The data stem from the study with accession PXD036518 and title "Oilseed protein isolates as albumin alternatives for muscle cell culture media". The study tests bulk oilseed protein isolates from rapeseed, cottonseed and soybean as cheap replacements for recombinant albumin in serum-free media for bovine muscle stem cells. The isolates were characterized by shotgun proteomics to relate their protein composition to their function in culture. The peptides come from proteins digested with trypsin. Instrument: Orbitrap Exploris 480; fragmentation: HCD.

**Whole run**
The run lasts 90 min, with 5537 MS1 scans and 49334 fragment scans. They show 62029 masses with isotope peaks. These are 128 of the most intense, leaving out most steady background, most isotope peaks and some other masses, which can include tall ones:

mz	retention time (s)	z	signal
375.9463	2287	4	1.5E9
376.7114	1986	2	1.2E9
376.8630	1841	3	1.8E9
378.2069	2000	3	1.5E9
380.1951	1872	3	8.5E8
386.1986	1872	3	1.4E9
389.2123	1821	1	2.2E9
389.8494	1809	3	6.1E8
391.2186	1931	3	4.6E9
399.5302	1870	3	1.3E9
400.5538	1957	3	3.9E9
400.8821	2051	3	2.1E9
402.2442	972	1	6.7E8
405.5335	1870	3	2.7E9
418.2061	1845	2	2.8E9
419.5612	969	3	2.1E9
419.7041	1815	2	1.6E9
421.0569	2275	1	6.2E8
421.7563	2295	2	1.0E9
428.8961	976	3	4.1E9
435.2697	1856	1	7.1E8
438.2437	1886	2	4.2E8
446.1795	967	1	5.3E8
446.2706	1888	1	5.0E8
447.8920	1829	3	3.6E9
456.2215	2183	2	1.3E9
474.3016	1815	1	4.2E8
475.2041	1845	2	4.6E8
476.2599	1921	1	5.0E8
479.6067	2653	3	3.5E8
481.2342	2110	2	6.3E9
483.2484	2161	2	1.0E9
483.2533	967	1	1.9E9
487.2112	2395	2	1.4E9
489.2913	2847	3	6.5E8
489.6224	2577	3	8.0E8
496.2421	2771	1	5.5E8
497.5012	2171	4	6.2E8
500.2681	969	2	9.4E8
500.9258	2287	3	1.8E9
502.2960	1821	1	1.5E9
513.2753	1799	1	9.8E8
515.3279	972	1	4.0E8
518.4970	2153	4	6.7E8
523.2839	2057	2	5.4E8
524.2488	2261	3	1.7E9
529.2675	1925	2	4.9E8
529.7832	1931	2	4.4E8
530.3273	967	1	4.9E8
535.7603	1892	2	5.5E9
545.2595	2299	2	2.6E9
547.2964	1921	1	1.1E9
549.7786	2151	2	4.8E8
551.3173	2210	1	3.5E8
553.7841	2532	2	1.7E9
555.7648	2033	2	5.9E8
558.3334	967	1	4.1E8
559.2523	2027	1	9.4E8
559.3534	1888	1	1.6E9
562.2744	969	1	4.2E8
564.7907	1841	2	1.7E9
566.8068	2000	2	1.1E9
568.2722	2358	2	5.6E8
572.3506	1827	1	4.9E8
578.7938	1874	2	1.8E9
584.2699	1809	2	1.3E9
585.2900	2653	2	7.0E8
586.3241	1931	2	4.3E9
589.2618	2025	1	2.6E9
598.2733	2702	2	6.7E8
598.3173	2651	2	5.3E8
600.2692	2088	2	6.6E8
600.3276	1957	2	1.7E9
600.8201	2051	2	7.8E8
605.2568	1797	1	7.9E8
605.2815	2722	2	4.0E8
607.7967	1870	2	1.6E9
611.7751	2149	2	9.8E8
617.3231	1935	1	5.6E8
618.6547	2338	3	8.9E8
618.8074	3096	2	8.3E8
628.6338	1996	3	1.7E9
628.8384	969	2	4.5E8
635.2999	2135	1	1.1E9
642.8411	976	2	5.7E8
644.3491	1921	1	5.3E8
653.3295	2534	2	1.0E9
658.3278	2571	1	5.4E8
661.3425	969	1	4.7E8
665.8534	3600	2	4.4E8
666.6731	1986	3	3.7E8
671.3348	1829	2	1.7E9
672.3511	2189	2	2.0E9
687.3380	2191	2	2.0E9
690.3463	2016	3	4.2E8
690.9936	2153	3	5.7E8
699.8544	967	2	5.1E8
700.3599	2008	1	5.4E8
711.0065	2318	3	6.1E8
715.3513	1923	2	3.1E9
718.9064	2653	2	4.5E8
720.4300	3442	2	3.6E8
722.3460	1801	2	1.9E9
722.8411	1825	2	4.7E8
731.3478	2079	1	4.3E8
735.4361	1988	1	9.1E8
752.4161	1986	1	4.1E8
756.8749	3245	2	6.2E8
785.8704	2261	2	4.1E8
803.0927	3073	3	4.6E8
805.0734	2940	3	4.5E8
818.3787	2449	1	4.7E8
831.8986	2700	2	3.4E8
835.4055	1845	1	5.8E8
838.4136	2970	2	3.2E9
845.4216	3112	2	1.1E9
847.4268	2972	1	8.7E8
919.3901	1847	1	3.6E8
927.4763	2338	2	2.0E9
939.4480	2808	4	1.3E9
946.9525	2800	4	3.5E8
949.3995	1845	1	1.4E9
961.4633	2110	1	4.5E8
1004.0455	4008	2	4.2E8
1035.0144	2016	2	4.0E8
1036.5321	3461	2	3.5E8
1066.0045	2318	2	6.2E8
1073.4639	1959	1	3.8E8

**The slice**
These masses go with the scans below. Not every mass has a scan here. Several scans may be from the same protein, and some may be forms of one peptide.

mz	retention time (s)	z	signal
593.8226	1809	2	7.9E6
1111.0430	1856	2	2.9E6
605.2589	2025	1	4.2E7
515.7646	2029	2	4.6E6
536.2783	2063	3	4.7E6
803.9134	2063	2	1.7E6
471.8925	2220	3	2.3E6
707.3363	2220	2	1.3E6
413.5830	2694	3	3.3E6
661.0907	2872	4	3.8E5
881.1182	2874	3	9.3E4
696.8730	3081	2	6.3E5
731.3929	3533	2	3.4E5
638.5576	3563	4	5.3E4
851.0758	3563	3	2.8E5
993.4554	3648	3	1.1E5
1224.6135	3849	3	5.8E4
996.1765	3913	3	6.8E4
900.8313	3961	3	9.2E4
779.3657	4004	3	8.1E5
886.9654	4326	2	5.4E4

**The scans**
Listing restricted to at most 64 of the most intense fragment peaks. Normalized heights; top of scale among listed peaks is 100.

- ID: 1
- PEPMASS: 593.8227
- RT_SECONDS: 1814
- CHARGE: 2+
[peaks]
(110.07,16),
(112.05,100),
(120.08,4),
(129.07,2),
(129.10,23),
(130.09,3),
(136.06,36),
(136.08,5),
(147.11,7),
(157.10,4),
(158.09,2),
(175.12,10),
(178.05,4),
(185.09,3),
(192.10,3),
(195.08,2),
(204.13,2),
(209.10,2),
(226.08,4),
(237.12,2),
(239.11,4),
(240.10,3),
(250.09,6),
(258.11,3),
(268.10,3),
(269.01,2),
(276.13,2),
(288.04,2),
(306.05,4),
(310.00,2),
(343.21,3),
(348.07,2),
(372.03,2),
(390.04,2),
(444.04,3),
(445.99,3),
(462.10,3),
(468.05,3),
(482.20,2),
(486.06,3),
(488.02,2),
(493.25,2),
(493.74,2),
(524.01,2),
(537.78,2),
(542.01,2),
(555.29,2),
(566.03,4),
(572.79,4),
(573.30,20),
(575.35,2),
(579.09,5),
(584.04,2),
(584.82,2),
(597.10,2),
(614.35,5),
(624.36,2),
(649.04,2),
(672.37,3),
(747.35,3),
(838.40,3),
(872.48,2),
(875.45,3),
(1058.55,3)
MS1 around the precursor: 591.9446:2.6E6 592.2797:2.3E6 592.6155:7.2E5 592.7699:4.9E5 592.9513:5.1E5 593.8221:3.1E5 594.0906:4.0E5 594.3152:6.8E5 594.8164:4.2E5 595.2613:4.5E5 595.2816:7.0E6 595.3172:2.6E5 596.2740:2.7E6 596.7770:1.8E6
Best hit: KGETVVPGGTGGK
Confidence: fairly high
Source protein: Uncharacterized protein (HID58_017262, A0ABQ8D6L0)
Ions assigned: 129.10 (y1-H2O); 573.30 (y7); 147.11 (y1); 614.35 (b6); 1058.55 (y12); 672.37 (y8); 130.09 (y1-NH3); 584.82 (parent-H2O++); 555.29 (y7-H2O); 204.13 (y2); 872.48 (y10)

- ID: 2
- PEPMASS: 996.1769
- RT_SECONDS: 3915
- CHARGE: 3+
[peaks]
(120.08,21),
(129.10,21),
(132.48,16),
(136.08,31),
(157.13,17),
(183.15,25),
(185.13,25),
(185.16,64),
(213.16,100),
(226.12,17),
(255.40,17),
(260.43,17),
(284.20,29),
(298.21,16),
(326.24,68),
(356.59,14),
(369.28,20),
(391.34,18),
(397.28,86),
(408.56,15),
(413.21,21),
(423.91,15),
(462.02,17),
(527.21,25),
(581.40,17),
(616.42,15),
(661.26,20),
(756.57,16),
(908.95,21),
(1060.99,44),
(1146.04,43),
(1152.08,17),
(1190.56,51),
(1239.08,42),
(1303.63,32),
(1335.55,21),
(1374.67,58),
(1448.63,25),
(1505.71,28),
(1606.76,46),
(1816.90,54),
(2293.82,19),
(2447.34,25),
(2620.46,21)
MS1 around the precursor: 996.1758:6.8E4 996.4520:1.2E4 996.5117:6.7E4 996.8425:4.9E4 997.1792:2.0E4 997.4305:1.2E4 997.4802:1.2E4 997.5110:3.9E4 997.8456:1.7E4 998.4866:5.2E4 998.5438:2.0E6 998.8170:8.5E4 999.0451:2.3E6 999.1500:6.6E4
Best hit: IVLAIADGLGSC(cam)PITMALDDDDDNLLKK
Confidence: fairly high
Source protein: hypothetical protein (DARMORV10_C03P29520.1, A0A816I943)
Ions assigned: 213.16 (b2); 397.28 (b4); 326.24 (b3); 185.16 (a2); 1374.67 (y12); 1816.90 (y16); 1190.56 (y10); 1606.76 (y14); 1060.99 (y19++); 1146.04 (y21++); 1239.08 (y23++); 1303.63 (y11); 284.20 (int(VLA)); 1505.71 (y13); 185.13 (int(LA)); 908.95 (y16++); 129.10 (y1-H2O); 369.28 (a4); 157.13 (int(LA-CO)); 581.40 (b6); 298.21 (int(LAI))

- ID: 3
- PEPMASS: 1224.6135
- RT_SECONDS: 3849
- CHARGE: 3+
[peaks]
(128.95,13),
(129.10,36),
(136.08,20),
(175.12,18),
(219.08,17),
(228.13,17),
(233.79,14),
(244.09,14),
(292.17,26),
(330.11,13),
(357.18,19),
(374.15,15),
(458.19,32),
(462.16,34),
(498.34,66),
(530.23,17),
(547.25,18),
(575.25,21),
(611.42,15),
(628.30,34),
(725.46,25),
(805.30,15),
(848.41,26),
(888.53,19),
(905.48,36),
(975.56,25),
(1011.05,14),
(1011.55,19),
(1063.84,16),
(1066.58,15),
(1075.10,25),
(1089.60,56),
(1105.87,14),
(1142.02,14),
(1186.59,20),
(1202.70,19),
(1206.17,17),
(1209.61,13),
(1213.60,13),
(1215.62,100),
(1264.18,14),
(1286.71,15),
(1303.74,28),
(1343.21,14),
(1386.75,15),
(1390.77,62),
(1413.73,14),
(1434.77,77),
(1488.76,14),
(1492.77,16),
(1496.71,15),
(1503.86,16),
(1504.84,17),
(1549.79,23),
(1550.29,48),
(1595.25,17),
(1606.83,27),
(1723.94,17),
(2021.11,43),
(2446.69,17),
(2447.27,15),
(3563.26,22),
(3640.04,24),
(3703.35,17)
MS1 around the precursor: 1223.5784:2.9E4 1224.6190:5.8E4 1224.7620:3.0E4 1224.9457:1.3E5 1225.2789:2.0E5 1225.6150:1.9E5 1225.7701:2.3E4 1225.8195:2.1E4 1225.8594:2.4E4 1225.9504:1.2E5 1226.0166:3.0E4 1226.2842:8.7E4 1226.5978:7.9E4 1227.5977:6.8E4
Best hit: no reliable match

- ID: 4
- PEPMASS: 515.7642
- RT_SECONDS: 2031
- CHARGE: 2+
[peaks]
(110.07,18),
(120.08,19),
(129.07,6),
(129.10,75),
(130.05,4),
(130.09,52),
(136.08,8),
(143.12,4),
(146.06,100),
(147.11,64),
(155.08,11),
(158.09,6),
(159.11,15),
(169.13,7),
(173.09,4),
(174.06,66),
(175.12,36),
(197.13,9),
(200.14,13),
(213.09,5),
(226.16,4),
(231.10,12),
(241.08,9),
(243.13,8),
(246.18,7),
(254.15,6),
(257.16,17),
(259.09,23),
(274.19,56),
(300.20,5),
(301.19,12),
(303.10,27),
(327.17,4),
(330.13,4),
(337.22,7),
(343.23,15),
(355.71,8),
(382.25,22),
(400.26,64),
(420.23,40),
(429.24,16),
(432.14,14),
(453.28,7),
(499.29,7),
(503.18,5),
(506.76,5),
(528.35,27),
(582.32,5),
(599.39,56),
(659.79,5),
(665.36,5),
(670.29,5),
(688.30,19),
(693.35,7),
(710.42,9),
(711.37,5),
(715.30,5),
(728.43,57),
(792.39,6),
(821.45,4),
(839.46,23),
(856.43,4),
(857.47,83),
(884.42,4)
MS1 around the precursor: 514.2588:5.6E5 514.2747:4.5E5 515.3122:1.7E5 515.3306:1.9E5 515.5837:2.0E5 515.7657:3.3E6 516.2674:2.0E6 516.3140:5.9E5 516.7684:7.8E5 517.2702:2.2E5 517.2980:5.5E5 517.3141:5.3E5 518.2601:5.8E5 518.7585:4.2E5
Best hit: (ac)-MEEAKGPVK
Confidence: high
Source protein: BnaA01g27300D protein (BnaA01g27300D, A0A078HC24)
Ions assigned: 146.06 (a1); 857.47 (y8); 129.10 (y1-H2O); 174.06 (b1); 400.26 (y4); 147.11 (y1); 728.43 (y7); 599.39 (y6); 130.09 (y1-NH3); 420.23 (y8-H2O++); 528.35 (y5); 303.10 (b2); 259.09 (int(EE)); 839.46 (y8-H2O); 382.25 (y4-H2O); 688.30 (b6); 257.16 (int(AKG)); 429.24 (y8++); 343.23 (y3); 432.14 (b3); 200.14 (int(AK)); 231.10 (int(EE-CO)); 155.08 (int(GP)); 710.42 (y7-H2O); 241.08 (int(EE-H2O)); 197.13 (int(PV)); 355.71 (y7-H2O++); 169.13 (int(PV-CO)); 246.18 (y2); 254.15 (int(GPV)); 503.18 (b4); 506.76 (parent-H2O++); 300.20 (y6++); 670.29 (b6-H2O); 884.42 (b8); 330.13 (int(EEA)); 856.43 (a8)

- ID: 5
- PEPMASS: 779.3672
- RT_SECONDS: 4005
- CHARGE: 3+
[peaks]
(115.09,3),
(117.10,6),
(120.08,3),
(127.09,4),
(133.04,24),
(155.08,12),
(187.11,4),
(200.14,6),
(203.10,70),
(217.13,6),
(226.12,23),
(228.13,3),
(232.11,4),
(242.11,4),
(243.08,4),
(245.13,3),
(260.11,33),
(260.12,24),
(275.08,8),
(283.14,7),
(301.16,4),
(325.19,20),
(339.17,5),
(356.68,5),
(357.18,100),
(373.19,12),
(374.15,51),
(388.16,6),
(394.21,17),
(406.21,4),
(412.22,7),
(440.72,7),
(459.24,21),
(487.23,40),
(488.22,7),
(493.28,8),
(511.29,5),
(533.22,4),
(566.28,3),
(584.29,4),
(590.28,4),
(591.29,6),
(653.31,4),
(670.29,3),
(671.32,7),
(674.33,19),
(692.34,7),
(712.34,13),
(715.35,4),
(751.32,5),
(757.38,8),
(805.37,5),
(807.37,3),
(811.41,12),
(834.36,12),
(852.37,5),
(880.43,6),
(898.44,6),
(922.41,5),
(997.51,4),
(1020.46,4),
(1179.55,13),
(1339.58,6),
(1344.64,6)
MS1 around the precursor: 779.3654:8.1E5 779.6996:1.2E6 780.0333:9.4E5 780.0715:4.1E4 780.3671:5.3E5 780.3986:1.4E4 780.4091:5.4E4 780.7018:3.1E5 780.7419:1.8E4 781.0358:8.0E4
Best hit: not identified

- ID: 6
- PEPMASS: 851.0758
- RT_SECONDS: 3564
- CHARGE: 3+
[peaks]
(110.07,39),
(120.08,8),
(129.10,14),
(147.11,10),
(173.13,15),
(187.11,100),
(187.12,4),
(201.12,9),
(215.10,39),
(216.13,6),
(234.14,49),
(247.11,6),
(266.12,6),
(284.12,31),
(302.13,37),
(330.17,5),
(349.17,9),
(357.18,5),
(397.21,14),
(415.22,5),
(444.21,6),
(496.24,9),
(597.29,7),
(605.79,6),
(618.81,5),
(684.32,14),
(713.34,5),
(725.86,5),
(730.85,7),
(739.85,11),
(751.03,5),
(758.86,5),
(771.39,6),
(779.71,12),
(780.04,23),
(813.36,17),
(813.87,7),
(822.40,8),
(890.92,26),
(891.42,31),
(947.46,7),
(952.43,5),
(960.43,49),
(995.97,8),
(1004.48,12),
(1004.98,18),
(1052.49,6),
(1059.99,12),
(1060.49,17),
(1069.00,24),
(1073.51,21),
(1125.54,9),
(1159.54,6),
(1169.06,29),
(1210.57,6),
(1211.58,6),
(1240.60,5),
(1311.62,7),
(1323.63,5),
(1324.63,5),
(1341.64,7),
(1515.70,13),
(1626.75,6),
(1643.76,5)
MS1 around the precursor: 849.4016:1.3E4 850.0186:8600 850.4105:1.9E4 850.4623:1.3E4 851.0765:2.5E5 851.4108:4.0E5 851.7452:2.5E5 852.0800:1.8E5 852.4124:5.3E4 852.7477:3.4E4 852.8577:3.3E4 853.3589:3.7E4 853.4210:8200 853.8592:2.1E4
Best hit: DVSIENLHQGFTHIFESTFDSK
Confidence: high
Source protein: BnaA01g27300D protein (BnaA01g27300D, A0A078HC24)
Ions assigned: 187.11 (a2); 234.14 (y2); 960.43 (y8); 110.07 (Imm-H); 215.10 (b2); 302.13 (b3); 284.12 (b3-H2O); 891.42 (b8-NH3); 1169.06 (y20++); 890.92 (y15++); 1069.00 (y18++); 780.04 (y20+++ M+1); 1073.51 (y9); 1004.98 (y17++ M+1); 1060.49 (y18-NH3++); 813.36 (y7); 173.13 (int(SI-CO)); 129.10 (y1-H2O); 397.21 (b4-H2O); 684.32 (y6); 1515.70 (y13); 1004.48 (y17++); 779.71 (y20+++); 1059.99 (y18-H2O++); 739.85 (b13++); 147.11 (y1); 496.24 (y4); 201.12 (int(SI)); 1125.54 (y19++); 349.17 (y3); 120.08 (Imm-F); 995.97 (y17-NH3++); 947.46 (y16++); 1341.64 (b12); 597.29 (y5); 813.87 (y14-NH3++); 730.85 (b13-H2O++); 1311.62 (y11); 1211.58 (y10 M+1); 216.13 (y2-H2O); 1159.54 (b20++); 605.79 (y10++); 266.12 (int(HQ)); 1210.57 (y10); 1626.75 (y14-NH3); 771.39 (b7); 444.21 (int(SIEN)); 1324.63 (b12-H2O M+1); 1643.76 (y14); 1240.60 (b11); 1323.63 (b12-H2O); 330.17 (int(SIE)); 357.18 (int(IEN)); 415.22 (b4)

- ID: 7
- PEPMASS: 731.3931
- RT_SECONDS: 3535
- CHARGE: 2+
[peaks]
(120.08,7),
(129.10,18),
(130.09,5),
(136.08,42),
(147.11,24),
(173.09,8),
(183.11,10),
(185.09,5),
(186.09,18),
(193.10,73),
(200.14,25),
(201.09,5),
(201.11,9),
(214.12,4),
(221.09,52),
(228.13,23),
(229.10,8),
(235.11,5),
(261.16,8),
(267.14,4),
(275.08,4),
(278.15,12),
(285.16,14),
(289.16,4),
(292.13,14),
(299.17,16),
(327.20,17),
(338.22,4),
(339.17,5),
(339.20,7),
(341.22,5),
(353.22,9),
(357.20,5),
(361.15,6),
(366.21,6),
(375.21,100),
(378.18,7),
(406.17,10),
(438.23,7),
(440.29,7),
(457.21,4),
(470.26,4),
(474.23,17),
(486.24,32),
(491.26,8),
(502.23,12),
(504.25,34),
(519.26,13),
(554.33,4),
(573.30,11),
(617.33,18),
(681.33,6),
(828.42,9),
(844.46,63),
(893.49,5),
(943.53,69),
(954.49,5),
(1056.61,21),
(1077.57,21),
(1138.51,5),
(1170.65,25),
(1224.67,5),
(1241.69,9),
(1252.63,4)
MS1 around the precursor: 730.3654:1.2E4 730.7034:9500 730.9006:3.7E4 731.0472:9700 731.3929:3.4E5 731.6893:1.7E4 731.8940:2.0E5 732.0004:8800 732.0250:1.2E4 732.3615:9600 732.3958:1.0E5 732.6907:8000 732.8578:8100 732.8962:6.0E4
Best hit: GYANLVNLIEPMK
Confidence: high
Source protein: BnaA01g27300D protein (BnaA01g27300D, A0A078HC24)
Ions assigned: 375.21 (y3); 193.10 (a2); 943.53 (y8); 844.46 (y7); 221.09 (b2); 136.08 (Imm-Y); 504.25 (y4); 486.24 (y4-H2O); 1170.65 (y10); 200.14 (int(NL-CO)); 147.11 (y1); 228.13 (int(NL)); 1056.61 (y9); 617.33 (y5); 129.10 (y1-H2O); 186.09 (int(AN)); 327.20 (int(NLV)); 299.17 (int(ANL)); 292.13 (b3); 519.26 (b5); 278.15 (y2); 502.23 (b5-NH3); 406.17 (b4); 201.11 (int(PM-CO)); 1241.69 (y11); 828.42 (b8-NH3); 229.10 (int(PM)); 491.26 (a5); 378.18 (a4); 440.29 (int(LVNL)); 235.11 (int(YA)); 341.22 (int(NLI)); 130.09 (y1-NH3); 1224.67 (y11-NH3); 357.20 (y6-NH3++); 470.26 (int(NLIE)); 214.12 (int(VN))

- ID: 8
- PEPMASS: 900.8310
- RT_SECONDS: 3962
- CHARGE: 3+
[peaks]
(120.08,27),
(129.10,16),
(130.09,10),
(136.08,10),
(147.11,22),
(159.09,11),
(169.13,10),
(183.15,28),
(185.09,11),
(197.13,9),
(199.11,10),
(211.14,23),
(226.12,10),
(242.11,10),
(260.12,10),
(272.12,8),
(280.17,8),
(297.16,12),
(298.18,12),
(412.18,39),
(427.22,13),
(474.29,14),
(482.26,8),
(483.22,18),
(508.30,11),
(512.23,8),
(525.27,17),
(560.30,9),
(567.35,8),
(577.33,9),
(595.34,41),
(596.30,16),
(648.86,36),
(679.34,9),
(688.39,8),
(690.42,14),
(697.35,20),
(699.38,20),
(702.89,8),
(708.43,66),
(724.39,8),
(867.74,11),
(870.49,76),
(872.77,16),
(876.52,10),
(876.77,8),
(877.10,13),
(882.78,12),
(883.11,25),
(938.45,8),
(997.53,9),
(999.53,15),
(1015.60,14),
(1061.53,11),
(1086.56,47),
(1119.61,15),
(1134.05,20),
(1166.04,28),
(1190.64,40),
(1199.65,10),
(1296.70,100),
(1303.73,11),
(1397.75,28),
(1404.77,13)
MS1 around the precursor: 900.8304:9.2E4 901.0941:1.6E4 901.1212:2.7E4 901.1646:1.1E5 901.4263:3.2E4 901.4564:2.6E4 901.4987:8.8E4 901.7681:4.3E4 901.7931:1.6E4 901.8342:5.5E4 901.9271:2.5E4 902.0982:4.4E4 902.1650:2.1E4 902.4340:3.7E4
Best hit: SPSPLLLPAQDAITPLSEPEAVDLVK
Confidence: high
Source protein: Small ribosomal subunit protein uS15 N-terminal domain-containing protein (HID58_071575, A0ABQ7Z241)
Ions assigned: 1296.70 (y12); 870.49 (y8); 708.43 (b7); 1086.56 (y10); 595.34 (b6); 1190.64 (b12); 412.18 (int(PAQD)); 648.86 (y12++); 183.15 (int(PL-CO)); 1397.75 (y13); 211.14 (int(PL)); 147.11 (y1); 699.38 (y13++); 483.22 (int(PAQDA)); 129.10 (y1-H2O); 1119.61 (b11); 999.53 (y9); 474.29 (y4); 690.42 (b7-H2O); 427.22 (int(PLSE)); 1404.77 (b14); 298.18 (int(SPL)); 297.16 (int(PAQ)); 1303.73 (b13); 185.09 (b2); 130.09 (y1-NH3); 199.11 (int(TP)); 876.52 (b9); 1199.65 (y11); 577.33 (b6-H2O); 280.17 (int(SPL-H2O)); 512.23 (int(PEAVD)); 272.12 (b3); 567.35 (a6); 482.26 (b5)

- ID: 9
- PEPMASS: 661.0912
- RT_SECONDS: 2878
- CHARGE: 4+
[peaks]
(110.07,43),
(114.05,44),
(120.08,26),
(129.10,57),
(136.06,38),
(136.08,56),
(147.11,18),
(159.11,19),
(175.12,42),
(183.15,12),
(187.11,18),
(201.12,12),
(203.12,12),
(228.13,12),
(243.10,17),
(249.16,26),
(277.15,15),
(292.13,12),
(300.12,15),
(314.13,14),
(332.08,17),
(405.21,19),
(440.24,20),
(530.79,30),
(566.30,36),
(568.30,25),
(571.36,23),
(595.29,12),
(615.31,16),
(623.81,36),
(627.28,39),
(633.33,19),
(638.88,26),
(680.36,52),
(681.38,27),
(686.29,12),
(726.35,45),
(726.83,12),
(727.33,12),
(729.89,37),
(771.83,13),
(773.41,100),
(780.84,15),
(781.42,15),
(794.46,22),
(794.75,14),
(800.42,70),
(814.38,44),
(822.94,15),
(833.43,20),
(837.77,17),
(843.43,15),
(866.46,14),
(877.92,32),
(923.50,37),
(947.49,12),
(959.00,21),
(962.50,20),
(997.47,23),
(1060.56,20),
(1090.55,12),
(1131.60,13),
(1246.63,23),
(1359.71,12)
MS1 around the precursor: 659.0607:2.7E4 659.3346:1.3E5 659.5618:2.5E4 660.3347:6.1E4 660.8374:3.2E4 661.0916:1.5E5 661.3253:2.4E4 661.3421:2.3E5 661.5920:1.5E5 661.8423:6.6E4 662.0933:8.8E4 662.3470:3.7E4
Best hit: (ac)-AEGGNRVPSSVSVIDAHELLQAGHR
Confidence: high
Source protein: hypothetical protein (DARMORV10_C09P12100.1, A0A816IW70)
Ions assigned: 773.41 (y14++); 800.42 (y23+++); 680.36 (y12++); 726.35 (b7); 114.05 (b1); 110.07 (Imm-H); 175.12 (y1); 627.28 (b6); 923.50 (y8); 729.89 (y13++); 623.81 (y11++); 566.30 (y10++); 530.79 (y9++); 681.38 (y6); 568.30 (y5); 1246.63 (y11); 997.47 (b10); 794.46 (y7); 1060.56 (y9); 440.24 (y4); 159.11 (int(SV-CO)); 187.11 (int(SV)); 243.10 (b2); 615.31 (y11-NH3++); 781.42 (y22+++); 843.43 (y24+++); 300.12 (b3); 822.94 (y15++); 866.46 (y16++); 1131.60 (y10); 1359.71 (y12)

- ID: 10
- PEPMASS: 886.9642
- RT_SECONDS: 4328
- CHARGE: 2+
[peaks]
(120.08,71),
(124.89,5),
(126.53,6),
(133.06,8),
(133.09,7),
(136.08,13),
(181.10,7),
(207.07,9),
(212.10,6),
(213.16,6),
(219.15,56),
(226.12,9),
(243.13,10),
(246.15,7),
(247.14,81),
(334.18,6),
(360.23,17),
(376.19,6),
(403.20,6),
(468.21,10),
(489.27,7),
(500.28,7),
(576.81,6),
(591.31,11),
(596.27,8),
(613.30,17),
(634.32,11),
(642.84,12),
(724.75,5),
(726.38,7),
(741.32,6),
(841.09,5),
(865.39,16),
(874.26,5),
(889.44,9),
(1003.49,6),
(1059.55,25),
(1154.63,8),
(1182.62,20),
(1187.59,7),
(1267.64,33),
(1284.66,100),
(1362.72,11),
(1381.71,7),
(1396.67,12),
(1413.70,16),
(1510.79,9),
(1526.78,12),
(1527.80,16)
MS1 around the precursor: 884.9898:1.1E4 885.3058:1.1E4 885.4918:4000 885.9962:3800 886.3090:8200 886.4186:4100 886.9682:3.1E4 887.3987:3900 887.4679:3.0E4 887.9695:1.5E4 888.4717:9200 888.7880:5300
Best hit: FVEITPSLYSFEKGR
Confidence: fairly high
Source protein: hypothetical protein (DARMORV10_A09P25910.1, A0A816P0X8)
Ions assigned: 1284.66 (b11); 247.14 (b2); 120.08 (Imm-F); 219.15 (a2); 1267.64 (y11-NH3); 360.23 (y3); 1413.70 (b12); 1527.80 (y13 M+1); 136.08 (Imm-Y); 642.84 (y11++); 1526.78 (y13); 634.32 (y11-NH3++); 243.13 (int(EI)); 489.27 (b4); 376.19 (b3)

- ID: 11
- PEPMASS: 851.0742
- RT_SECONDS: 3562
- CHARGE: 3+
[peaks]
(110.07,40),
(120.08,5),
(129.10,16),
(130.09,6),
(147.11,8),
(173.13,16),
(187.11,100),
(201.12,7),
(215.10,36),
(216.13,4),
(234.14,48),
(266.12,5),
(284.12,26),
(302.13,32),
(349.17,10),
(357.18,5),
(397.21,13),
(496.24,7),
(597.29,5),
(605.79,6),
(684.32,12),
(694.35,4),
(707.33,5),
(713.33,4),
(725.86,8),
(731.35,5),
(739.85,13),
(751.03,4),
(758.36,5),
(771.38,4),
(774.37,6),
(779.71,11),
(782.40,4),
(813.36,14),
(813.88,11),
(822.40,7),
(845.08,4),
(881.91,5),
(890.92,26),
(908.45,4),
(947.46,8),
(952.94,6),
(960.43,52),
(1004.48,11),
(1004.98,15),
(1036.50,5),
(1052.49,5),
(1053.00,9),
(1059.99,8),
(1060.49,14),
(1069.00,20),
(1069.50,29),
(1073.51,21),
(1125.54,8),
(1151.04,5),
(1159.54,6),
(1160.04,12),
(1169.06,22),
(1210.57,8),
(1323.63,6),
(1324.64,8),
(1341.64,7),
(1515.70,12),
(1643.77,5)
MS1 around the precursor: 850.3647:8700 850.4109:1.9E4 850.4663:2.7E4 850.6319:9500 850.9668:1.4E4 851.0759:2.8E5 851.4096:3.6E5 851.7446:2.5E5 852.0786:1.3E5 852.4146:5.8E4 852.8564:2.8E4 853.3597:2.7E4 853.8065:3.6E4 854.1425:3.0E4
Same precursor as scan 6 and at about the same time. Shared peaks include that scan's y14, y15++, y16++, y17++, y18++, y19++, y20++ and y20+++.
Best hit: DVSIENLHQGFTHIFESTFDSK
Confidence: high
Source protein: BnaA01g27300D protein (BnaA01g27300D, A0A078HC24)
Ions assigned: 187.11 (a2); 960.43 (y8); 234.14 (y2); 110.07 (Imm-H); 215.10 (b2); 302.13 (b3); 1069.50 (y18++ M+1); 284.12 (b3-H2O); 890.92 (y15++); 1169.06 (y20++); 1073.51 (y9); 1069.00 (y18++); 173.13 (int(SI-CO)); 129.10 (y1-H2O); 1004.98 (y17++ M+1); 813.36 (y7); 1060.49 (y18-NH3++); 739.85 (b13++); 397.21 (b4-H2O); 1160.04 (y20-H2O++); 684.32 (y6); 1515.70 (y13); 779.71 (y20+++); 813.88 (y14-NH3++); 1004.48 (y17++); 349.17 (y3); 1210.57 (y10); 1059.99 (y18-H2O++); 947.46 (y16++); 147.11 (y1); 1324.64 (b12-H2O M+1); 1125.54 (y19++); 1341.64 (b12); 201.12 (int(SI)); 496.24 (y4); 130.09 (y1-NH3); 1323.63 (b12-H2O); 605.79 (y10++); 1159.54 (b20++); 597.29 (y5); 357.18 (int(IEN)); 1643.77 (y14); 1036.50 (b9); 758.36 (y13++); 120.08 (Imm-F); 266.12 (int(HQ)); 881.91 (y15-H2O++); 771.38 (b7); 216.13 (y2-H2O); 908.45 (b8); 845.08 (parent-H2O+++)

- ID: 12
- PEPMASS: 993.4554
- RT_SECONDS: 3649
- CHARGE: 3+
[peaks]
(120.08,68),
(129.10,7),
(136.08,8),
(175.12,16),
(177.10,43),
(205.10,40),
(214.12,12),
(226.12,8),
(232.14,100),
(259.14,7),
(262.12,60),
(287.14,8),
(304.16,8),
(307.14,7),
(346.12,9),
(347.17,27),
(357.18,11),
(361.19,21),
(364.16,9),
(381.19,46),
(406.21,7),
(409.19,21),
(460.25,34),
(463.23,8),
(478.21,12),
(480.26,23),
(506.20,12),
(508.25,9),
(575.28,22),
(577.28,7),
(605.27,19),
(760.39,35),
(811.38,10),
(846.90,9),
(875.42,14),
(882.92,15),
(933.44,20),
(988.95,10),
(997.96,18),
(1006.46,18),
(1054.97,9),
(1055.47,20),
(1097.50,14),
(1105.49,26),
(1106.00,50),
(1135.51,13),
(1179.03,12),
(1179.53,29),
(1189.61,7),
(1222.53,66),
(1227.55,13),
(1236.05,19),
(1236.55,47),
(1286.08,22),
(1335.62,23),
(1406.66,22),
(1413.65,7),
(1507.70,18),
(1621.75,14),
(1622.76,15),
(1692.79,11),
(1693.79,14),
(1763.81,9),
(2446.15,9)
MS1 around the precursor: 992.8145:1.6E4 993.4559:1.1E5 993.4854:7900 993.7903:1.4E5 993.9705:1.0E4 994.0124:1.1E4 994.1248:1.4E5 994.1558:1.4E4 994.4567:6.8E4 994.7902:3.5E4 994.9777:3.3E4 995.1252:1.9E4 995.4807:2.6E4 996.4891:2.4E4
Best hit: unknown

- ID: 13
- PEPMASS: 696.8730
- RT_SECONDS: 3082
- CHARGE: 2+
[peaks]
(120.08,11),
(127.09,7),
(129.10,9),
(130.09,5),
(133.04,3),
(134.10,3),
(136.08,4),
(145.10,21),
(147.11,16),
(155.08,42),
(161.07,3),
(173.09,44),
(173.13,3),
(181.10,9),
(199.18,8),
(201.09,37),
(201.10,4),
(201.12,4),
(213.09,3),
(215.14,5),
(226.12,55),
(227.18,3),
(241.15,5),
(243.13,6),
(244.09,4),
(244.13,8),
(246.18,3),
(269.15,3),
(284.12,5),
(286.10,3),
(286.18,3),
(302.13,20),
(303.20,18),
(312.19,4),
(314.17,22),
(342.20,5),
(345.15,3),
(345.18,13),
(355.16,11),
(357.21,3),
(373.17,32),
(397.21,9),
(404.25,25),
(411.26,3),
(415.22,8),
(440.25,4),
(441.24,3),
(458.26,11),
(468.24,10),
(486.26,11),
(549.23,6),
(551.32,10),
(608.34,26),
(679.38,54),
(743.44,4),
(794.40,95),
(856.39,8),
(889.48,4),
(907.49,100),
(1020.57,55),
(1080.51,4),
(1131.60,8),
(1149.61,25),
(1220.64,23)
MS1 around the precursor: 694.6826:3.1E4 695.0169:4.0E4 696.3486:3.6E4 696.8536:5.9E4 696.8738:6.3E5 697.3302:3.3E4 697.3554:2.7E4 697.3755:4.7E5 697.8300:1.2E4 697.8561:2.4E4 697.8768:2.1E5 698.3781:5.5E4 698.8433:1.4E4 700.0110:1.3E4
Best hit: ATAELLDAGFTGVK
Confidence: high
Source protein: hypothetical protein (DARMORV10_C09P12100.1, A0A816IW70)
Ions assigned: 907.49 (y9); 794.40 (y8); 226.12 (b3-H2O); 1020.57 (y10); 679.38 (y7); 173.09 (b2); 155.08 (b2-H2O); 201.09 (int(AE)); 373.17 (b4); 608.34 (y6); 1149.61 (y11); 404.25 (y4); 1220.64 (y12); 314.17 (int(AEL)); 145.10 (a2); 302.13 (int(TAE)); 303.20 (y3); 147.11 (y1); 345.18 (a4); 458.26 (a5); 120.08 (Imm-F); 355.16 (b4-H2O); 486.26 (b5); 551.32 (y5); 468.24 (b5-H2O); 129.10 (y1-H2O); 415.22 (int(TAEL)); 244.13 (b3); 1131.60 (y11-H2O); 199.18 (int(LL-CO)); 243.13 (int(EL)); 130.09 (y1-NH3); 284.12 (int(TAE-H2O)); 215.14 (int(EL-CO)); 342.20 (int(LLD)); 889.48 (y9-H2O); 244.09 (int(DAG)); 227.18 (int(LL)); 286.18 (y3-NH3); 246.18 (y2)

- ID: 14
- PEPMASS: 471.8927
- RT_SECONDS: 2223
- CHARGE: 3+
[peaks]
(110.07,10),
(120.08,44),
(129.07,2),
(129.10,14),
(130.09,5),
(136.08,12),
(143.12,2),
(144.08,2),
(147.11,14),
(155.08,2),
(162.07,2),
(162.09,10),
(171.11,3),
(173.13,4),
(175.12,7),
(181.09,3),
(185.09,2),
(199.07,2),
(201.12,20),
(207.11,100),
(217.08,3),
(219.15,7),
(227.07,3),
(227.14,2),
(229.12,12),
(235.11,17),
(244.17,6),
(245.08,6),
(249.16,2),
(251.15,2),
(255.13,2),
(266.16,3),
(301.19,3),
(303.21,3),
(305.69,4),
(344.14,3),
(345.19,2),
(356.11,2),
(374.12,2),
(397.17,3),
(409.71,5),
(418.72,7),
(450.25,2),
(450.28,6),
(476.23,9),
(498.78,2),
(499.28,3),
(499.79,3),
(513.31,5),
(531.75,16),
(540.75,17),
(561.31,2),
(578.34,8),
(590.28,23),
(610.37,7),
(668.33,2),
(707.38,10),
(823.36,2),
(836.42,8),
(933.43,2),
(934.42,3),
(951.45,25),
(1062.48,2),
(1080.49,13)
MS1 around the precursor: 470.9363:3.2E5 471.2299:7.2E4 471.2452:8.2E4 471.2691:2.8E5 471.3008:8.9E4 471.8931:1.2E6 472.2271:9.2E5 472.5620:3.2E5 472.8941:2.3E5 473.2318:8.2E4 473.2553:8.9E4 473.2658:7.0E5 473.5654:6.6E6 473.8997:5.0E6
Best hit: SFVEDEEQFRK
Confidence: high
Source protein: hypothetical protein (DARMORV10_C03P29520.1, A0A816I943)
Ions assigned: 207.11 (a2); 120.08 (Imm-F); 951.45 (y7); 590.28 (y9++); 201.12 (int(VE-CO)); 540.75 (y8++); 235.11 (b2); 531.75 (y8-H2O++); 129.10 (y1-H2O); 147.11 (y1); 1080.49 (y8); 229.12 (int(VE)); 707.38 (y5); 476.23 (y7++); 836.42 (y6); 578.34 (y4); 418.72 (y6++); 450.28 (y3); 245.08 (int(ED)); 409.71 (y6-H2O++); 130.09 (y1-NH3); 344.14 (int(VED)); 303.21 (y2); 934.42 (y7-NH3); 217.08 (int(ED-CO)); 227.07 (int(ED-H2O)); 356.11 (int(EDE-H2O)); 1062.48 (y8-H2O); 561.31 (y4-NH3); 933.43 (y7-H2O); 374.12 (int(EDE)); 345.19 (y5-H2O++)

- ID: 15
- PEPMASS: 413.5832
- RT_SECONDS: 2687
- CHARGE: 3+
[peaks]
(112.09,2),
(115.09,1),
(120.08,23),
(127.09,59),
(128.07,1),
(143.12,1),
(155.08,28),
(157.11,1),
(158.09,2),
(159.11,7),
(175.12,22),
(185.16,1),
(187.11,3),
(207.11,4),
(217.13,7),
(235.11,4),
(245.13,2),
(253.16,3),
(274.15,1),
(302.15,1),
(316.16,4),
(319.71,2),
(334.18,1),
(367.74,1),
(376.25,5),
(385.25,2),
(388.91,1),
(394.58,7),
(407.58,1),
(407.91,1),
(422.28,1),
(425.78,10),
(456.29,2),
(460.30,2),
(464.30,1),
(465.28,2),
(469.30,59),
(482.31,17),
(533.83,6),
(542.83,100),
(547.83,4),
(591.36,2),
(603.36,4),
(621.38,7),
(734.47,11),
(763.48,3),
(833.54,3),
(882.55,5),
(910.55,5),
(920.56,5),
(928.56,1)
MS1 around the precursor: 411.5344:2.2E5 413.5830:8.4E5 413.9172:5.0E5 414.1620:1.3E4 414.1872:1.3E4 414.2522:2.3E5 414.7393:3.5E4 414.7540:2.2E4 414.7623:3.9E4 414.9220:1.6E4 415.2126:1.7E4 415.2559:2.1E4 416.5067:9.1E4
Best hit: no reliable match

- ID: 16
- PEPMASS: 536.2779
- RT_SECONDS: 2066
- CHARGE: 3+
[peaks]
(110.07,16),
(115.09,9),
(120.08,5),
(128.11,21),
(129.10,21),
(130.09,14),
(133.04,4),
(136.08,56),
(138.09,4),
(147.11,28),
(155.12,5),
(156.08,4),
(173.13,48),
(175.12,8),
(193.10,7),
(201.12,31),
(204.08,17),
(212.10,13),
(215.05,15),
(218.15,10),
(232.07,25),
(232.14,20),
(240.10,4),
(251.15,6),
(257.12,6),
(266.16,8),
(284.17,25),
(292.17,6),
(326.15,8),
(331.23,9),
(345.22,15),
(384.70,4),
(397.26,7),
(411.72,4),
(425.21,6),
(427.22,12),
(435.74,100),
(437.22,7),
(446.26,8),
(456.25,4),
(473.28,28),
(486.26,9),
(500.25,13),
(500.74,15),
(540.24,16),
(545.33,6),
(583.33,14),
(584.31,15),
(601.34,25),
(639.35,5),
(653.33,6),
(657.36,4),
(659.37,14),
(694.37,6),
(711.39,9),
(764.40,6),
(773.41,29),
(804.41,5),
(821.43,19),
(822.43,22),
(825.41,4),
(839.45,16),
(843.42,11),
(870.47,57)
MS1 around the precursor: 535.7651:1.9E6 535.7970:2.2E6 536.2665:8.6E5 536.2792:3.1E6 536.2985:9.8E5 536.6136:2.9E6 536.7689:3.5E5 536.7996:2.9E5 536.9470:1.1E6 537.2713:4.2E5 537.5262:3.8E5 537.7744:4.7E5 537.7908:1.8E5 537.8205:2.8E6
Best hit: KEQLGTEGYQQIGR
Confidence: high
Source protein: Uncharacterized protein (HID58_017262, A0ABQ8D6L0)
Ions assigned: 136.08 (Imm-Y); 473.28 (y4); 601.34 (y5); 232.14 (y2); 821.43 (y7); 345.22 (y3); 584.31 (y5-NH3); 843.42 (b8); 175.12 (y1); 764.40 (y6); 804.41 (y7-NH3); 639.35 (b6-H2O); 825.41 (b8-H2O); 456.25 (y4-NH3); 384.70 (b7-H2O++); 657.36 (b6)
Further peaks fit a co-eluting peptide: VTPNNVDIAK, 2+, precursor 535.80. Ions: 147.11 (y1); 201.12 (b2); 218.15 (y2); 331.23 (y3); 446.26 (y4); 545.33 (y5); 659.37 (y6); 773.41 (y7); 870.47 (y8)

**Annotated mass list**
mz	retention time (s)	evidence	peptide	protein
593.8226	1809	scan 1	KGETVVPGGTGGK	Uncharacterized protein (A0ABQ8D6L0)
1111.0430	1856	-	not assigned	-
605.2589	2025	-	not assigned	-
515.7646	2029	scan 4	(ac)-MEEAKGPVK	BnaA01g27300D protein (A0A078HC24)
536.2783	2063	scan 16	KEQLGTEGYQQIGR	Uncharacterized protein (A0ABQ8D6L0)
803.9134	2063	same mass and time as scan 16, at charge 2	KEQLGTEGYQQIGR	Uncharacterized protein (A0ABQ8D6L0)
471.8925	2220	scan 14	SFVEDEEQFRK	hypothetical protein (A0A816I943)
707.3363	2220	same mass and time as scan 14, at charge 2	SFVEDEEQFRK	hypothetical protein (A0A816I943)
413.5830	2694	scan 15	not assigned	-
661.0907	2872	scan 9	(ac)-AEGGNRVPSSVSVIDAHELLQAGHR	hypothetical protein (A0A816IW70)
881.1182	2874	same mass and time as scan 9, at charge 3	(ac)-AEGGNRVPSSVSVIDAHELLQAGHR	hypothetical protein (A0A816IW70)
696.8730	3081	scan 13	ATAELLDAGFTGVK	hypothetical protein (A0A816IW70)
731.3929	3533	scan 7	GYANLVNLIEPMK	BnaA01g27300D protein (A0A078HC24)
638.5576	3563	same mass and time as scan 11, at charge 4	DVSIENLHQGFTHIFESTFDSK	BnaA01g27300D protein (A0A078HC24)
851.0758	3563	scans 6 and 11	DVSIENLHQGFTHIFESTFDSK	BnaA01g27300D protein (A0A078HC24)
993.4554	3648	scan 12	not assigned	-
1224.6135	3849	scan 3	not assigned	-
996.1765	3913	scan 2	IVLAIADGLGSC(cam)PITMALDDDDDNLLKK	hypothetical protein (A0A816I943)
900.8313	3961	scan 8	SPSPLLLPAQDAITPLSEPEAVDLVK	Small ribosomal subunit protein uS15 N-terminal domain-containing protein (A0ABQ7Z241)
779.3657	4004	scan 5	not assigned	-
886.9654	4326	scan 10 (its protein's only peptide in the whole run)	FVEITPSLYSFEKGR	hypothetical protein (A0A816P0X8) (rests on one peptide)

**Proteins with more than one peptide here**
- Scans 1 and 16: 2 peptides of Uncharacterized protein (HID58_017262, A0ABQ8D6L0). These scans cover residues 16-28 and 48-61 of its 84 residues.
- Scans 2 and 14: 2 peptides of hypothetical protein (DARMORV10_C03P29520.1, A0A816I943). These scans cover residues 13-23 and 101-128 of its 142 residues.
- Scans 4, 6, 7 and 11: 3 peptides of BnaA01g27300D protein (BnaA01g27300D, A0A078HC24). These scans cover residues 1-9, 31-43 and 50-71 of its 107 residues.
- Scans 9 and 13: 2 peptides of hypothetical protein (DARMORV10_C09P12100.1, A0A816IW70). These scans cover residues 2-26 and 93-106 of its 124 residues.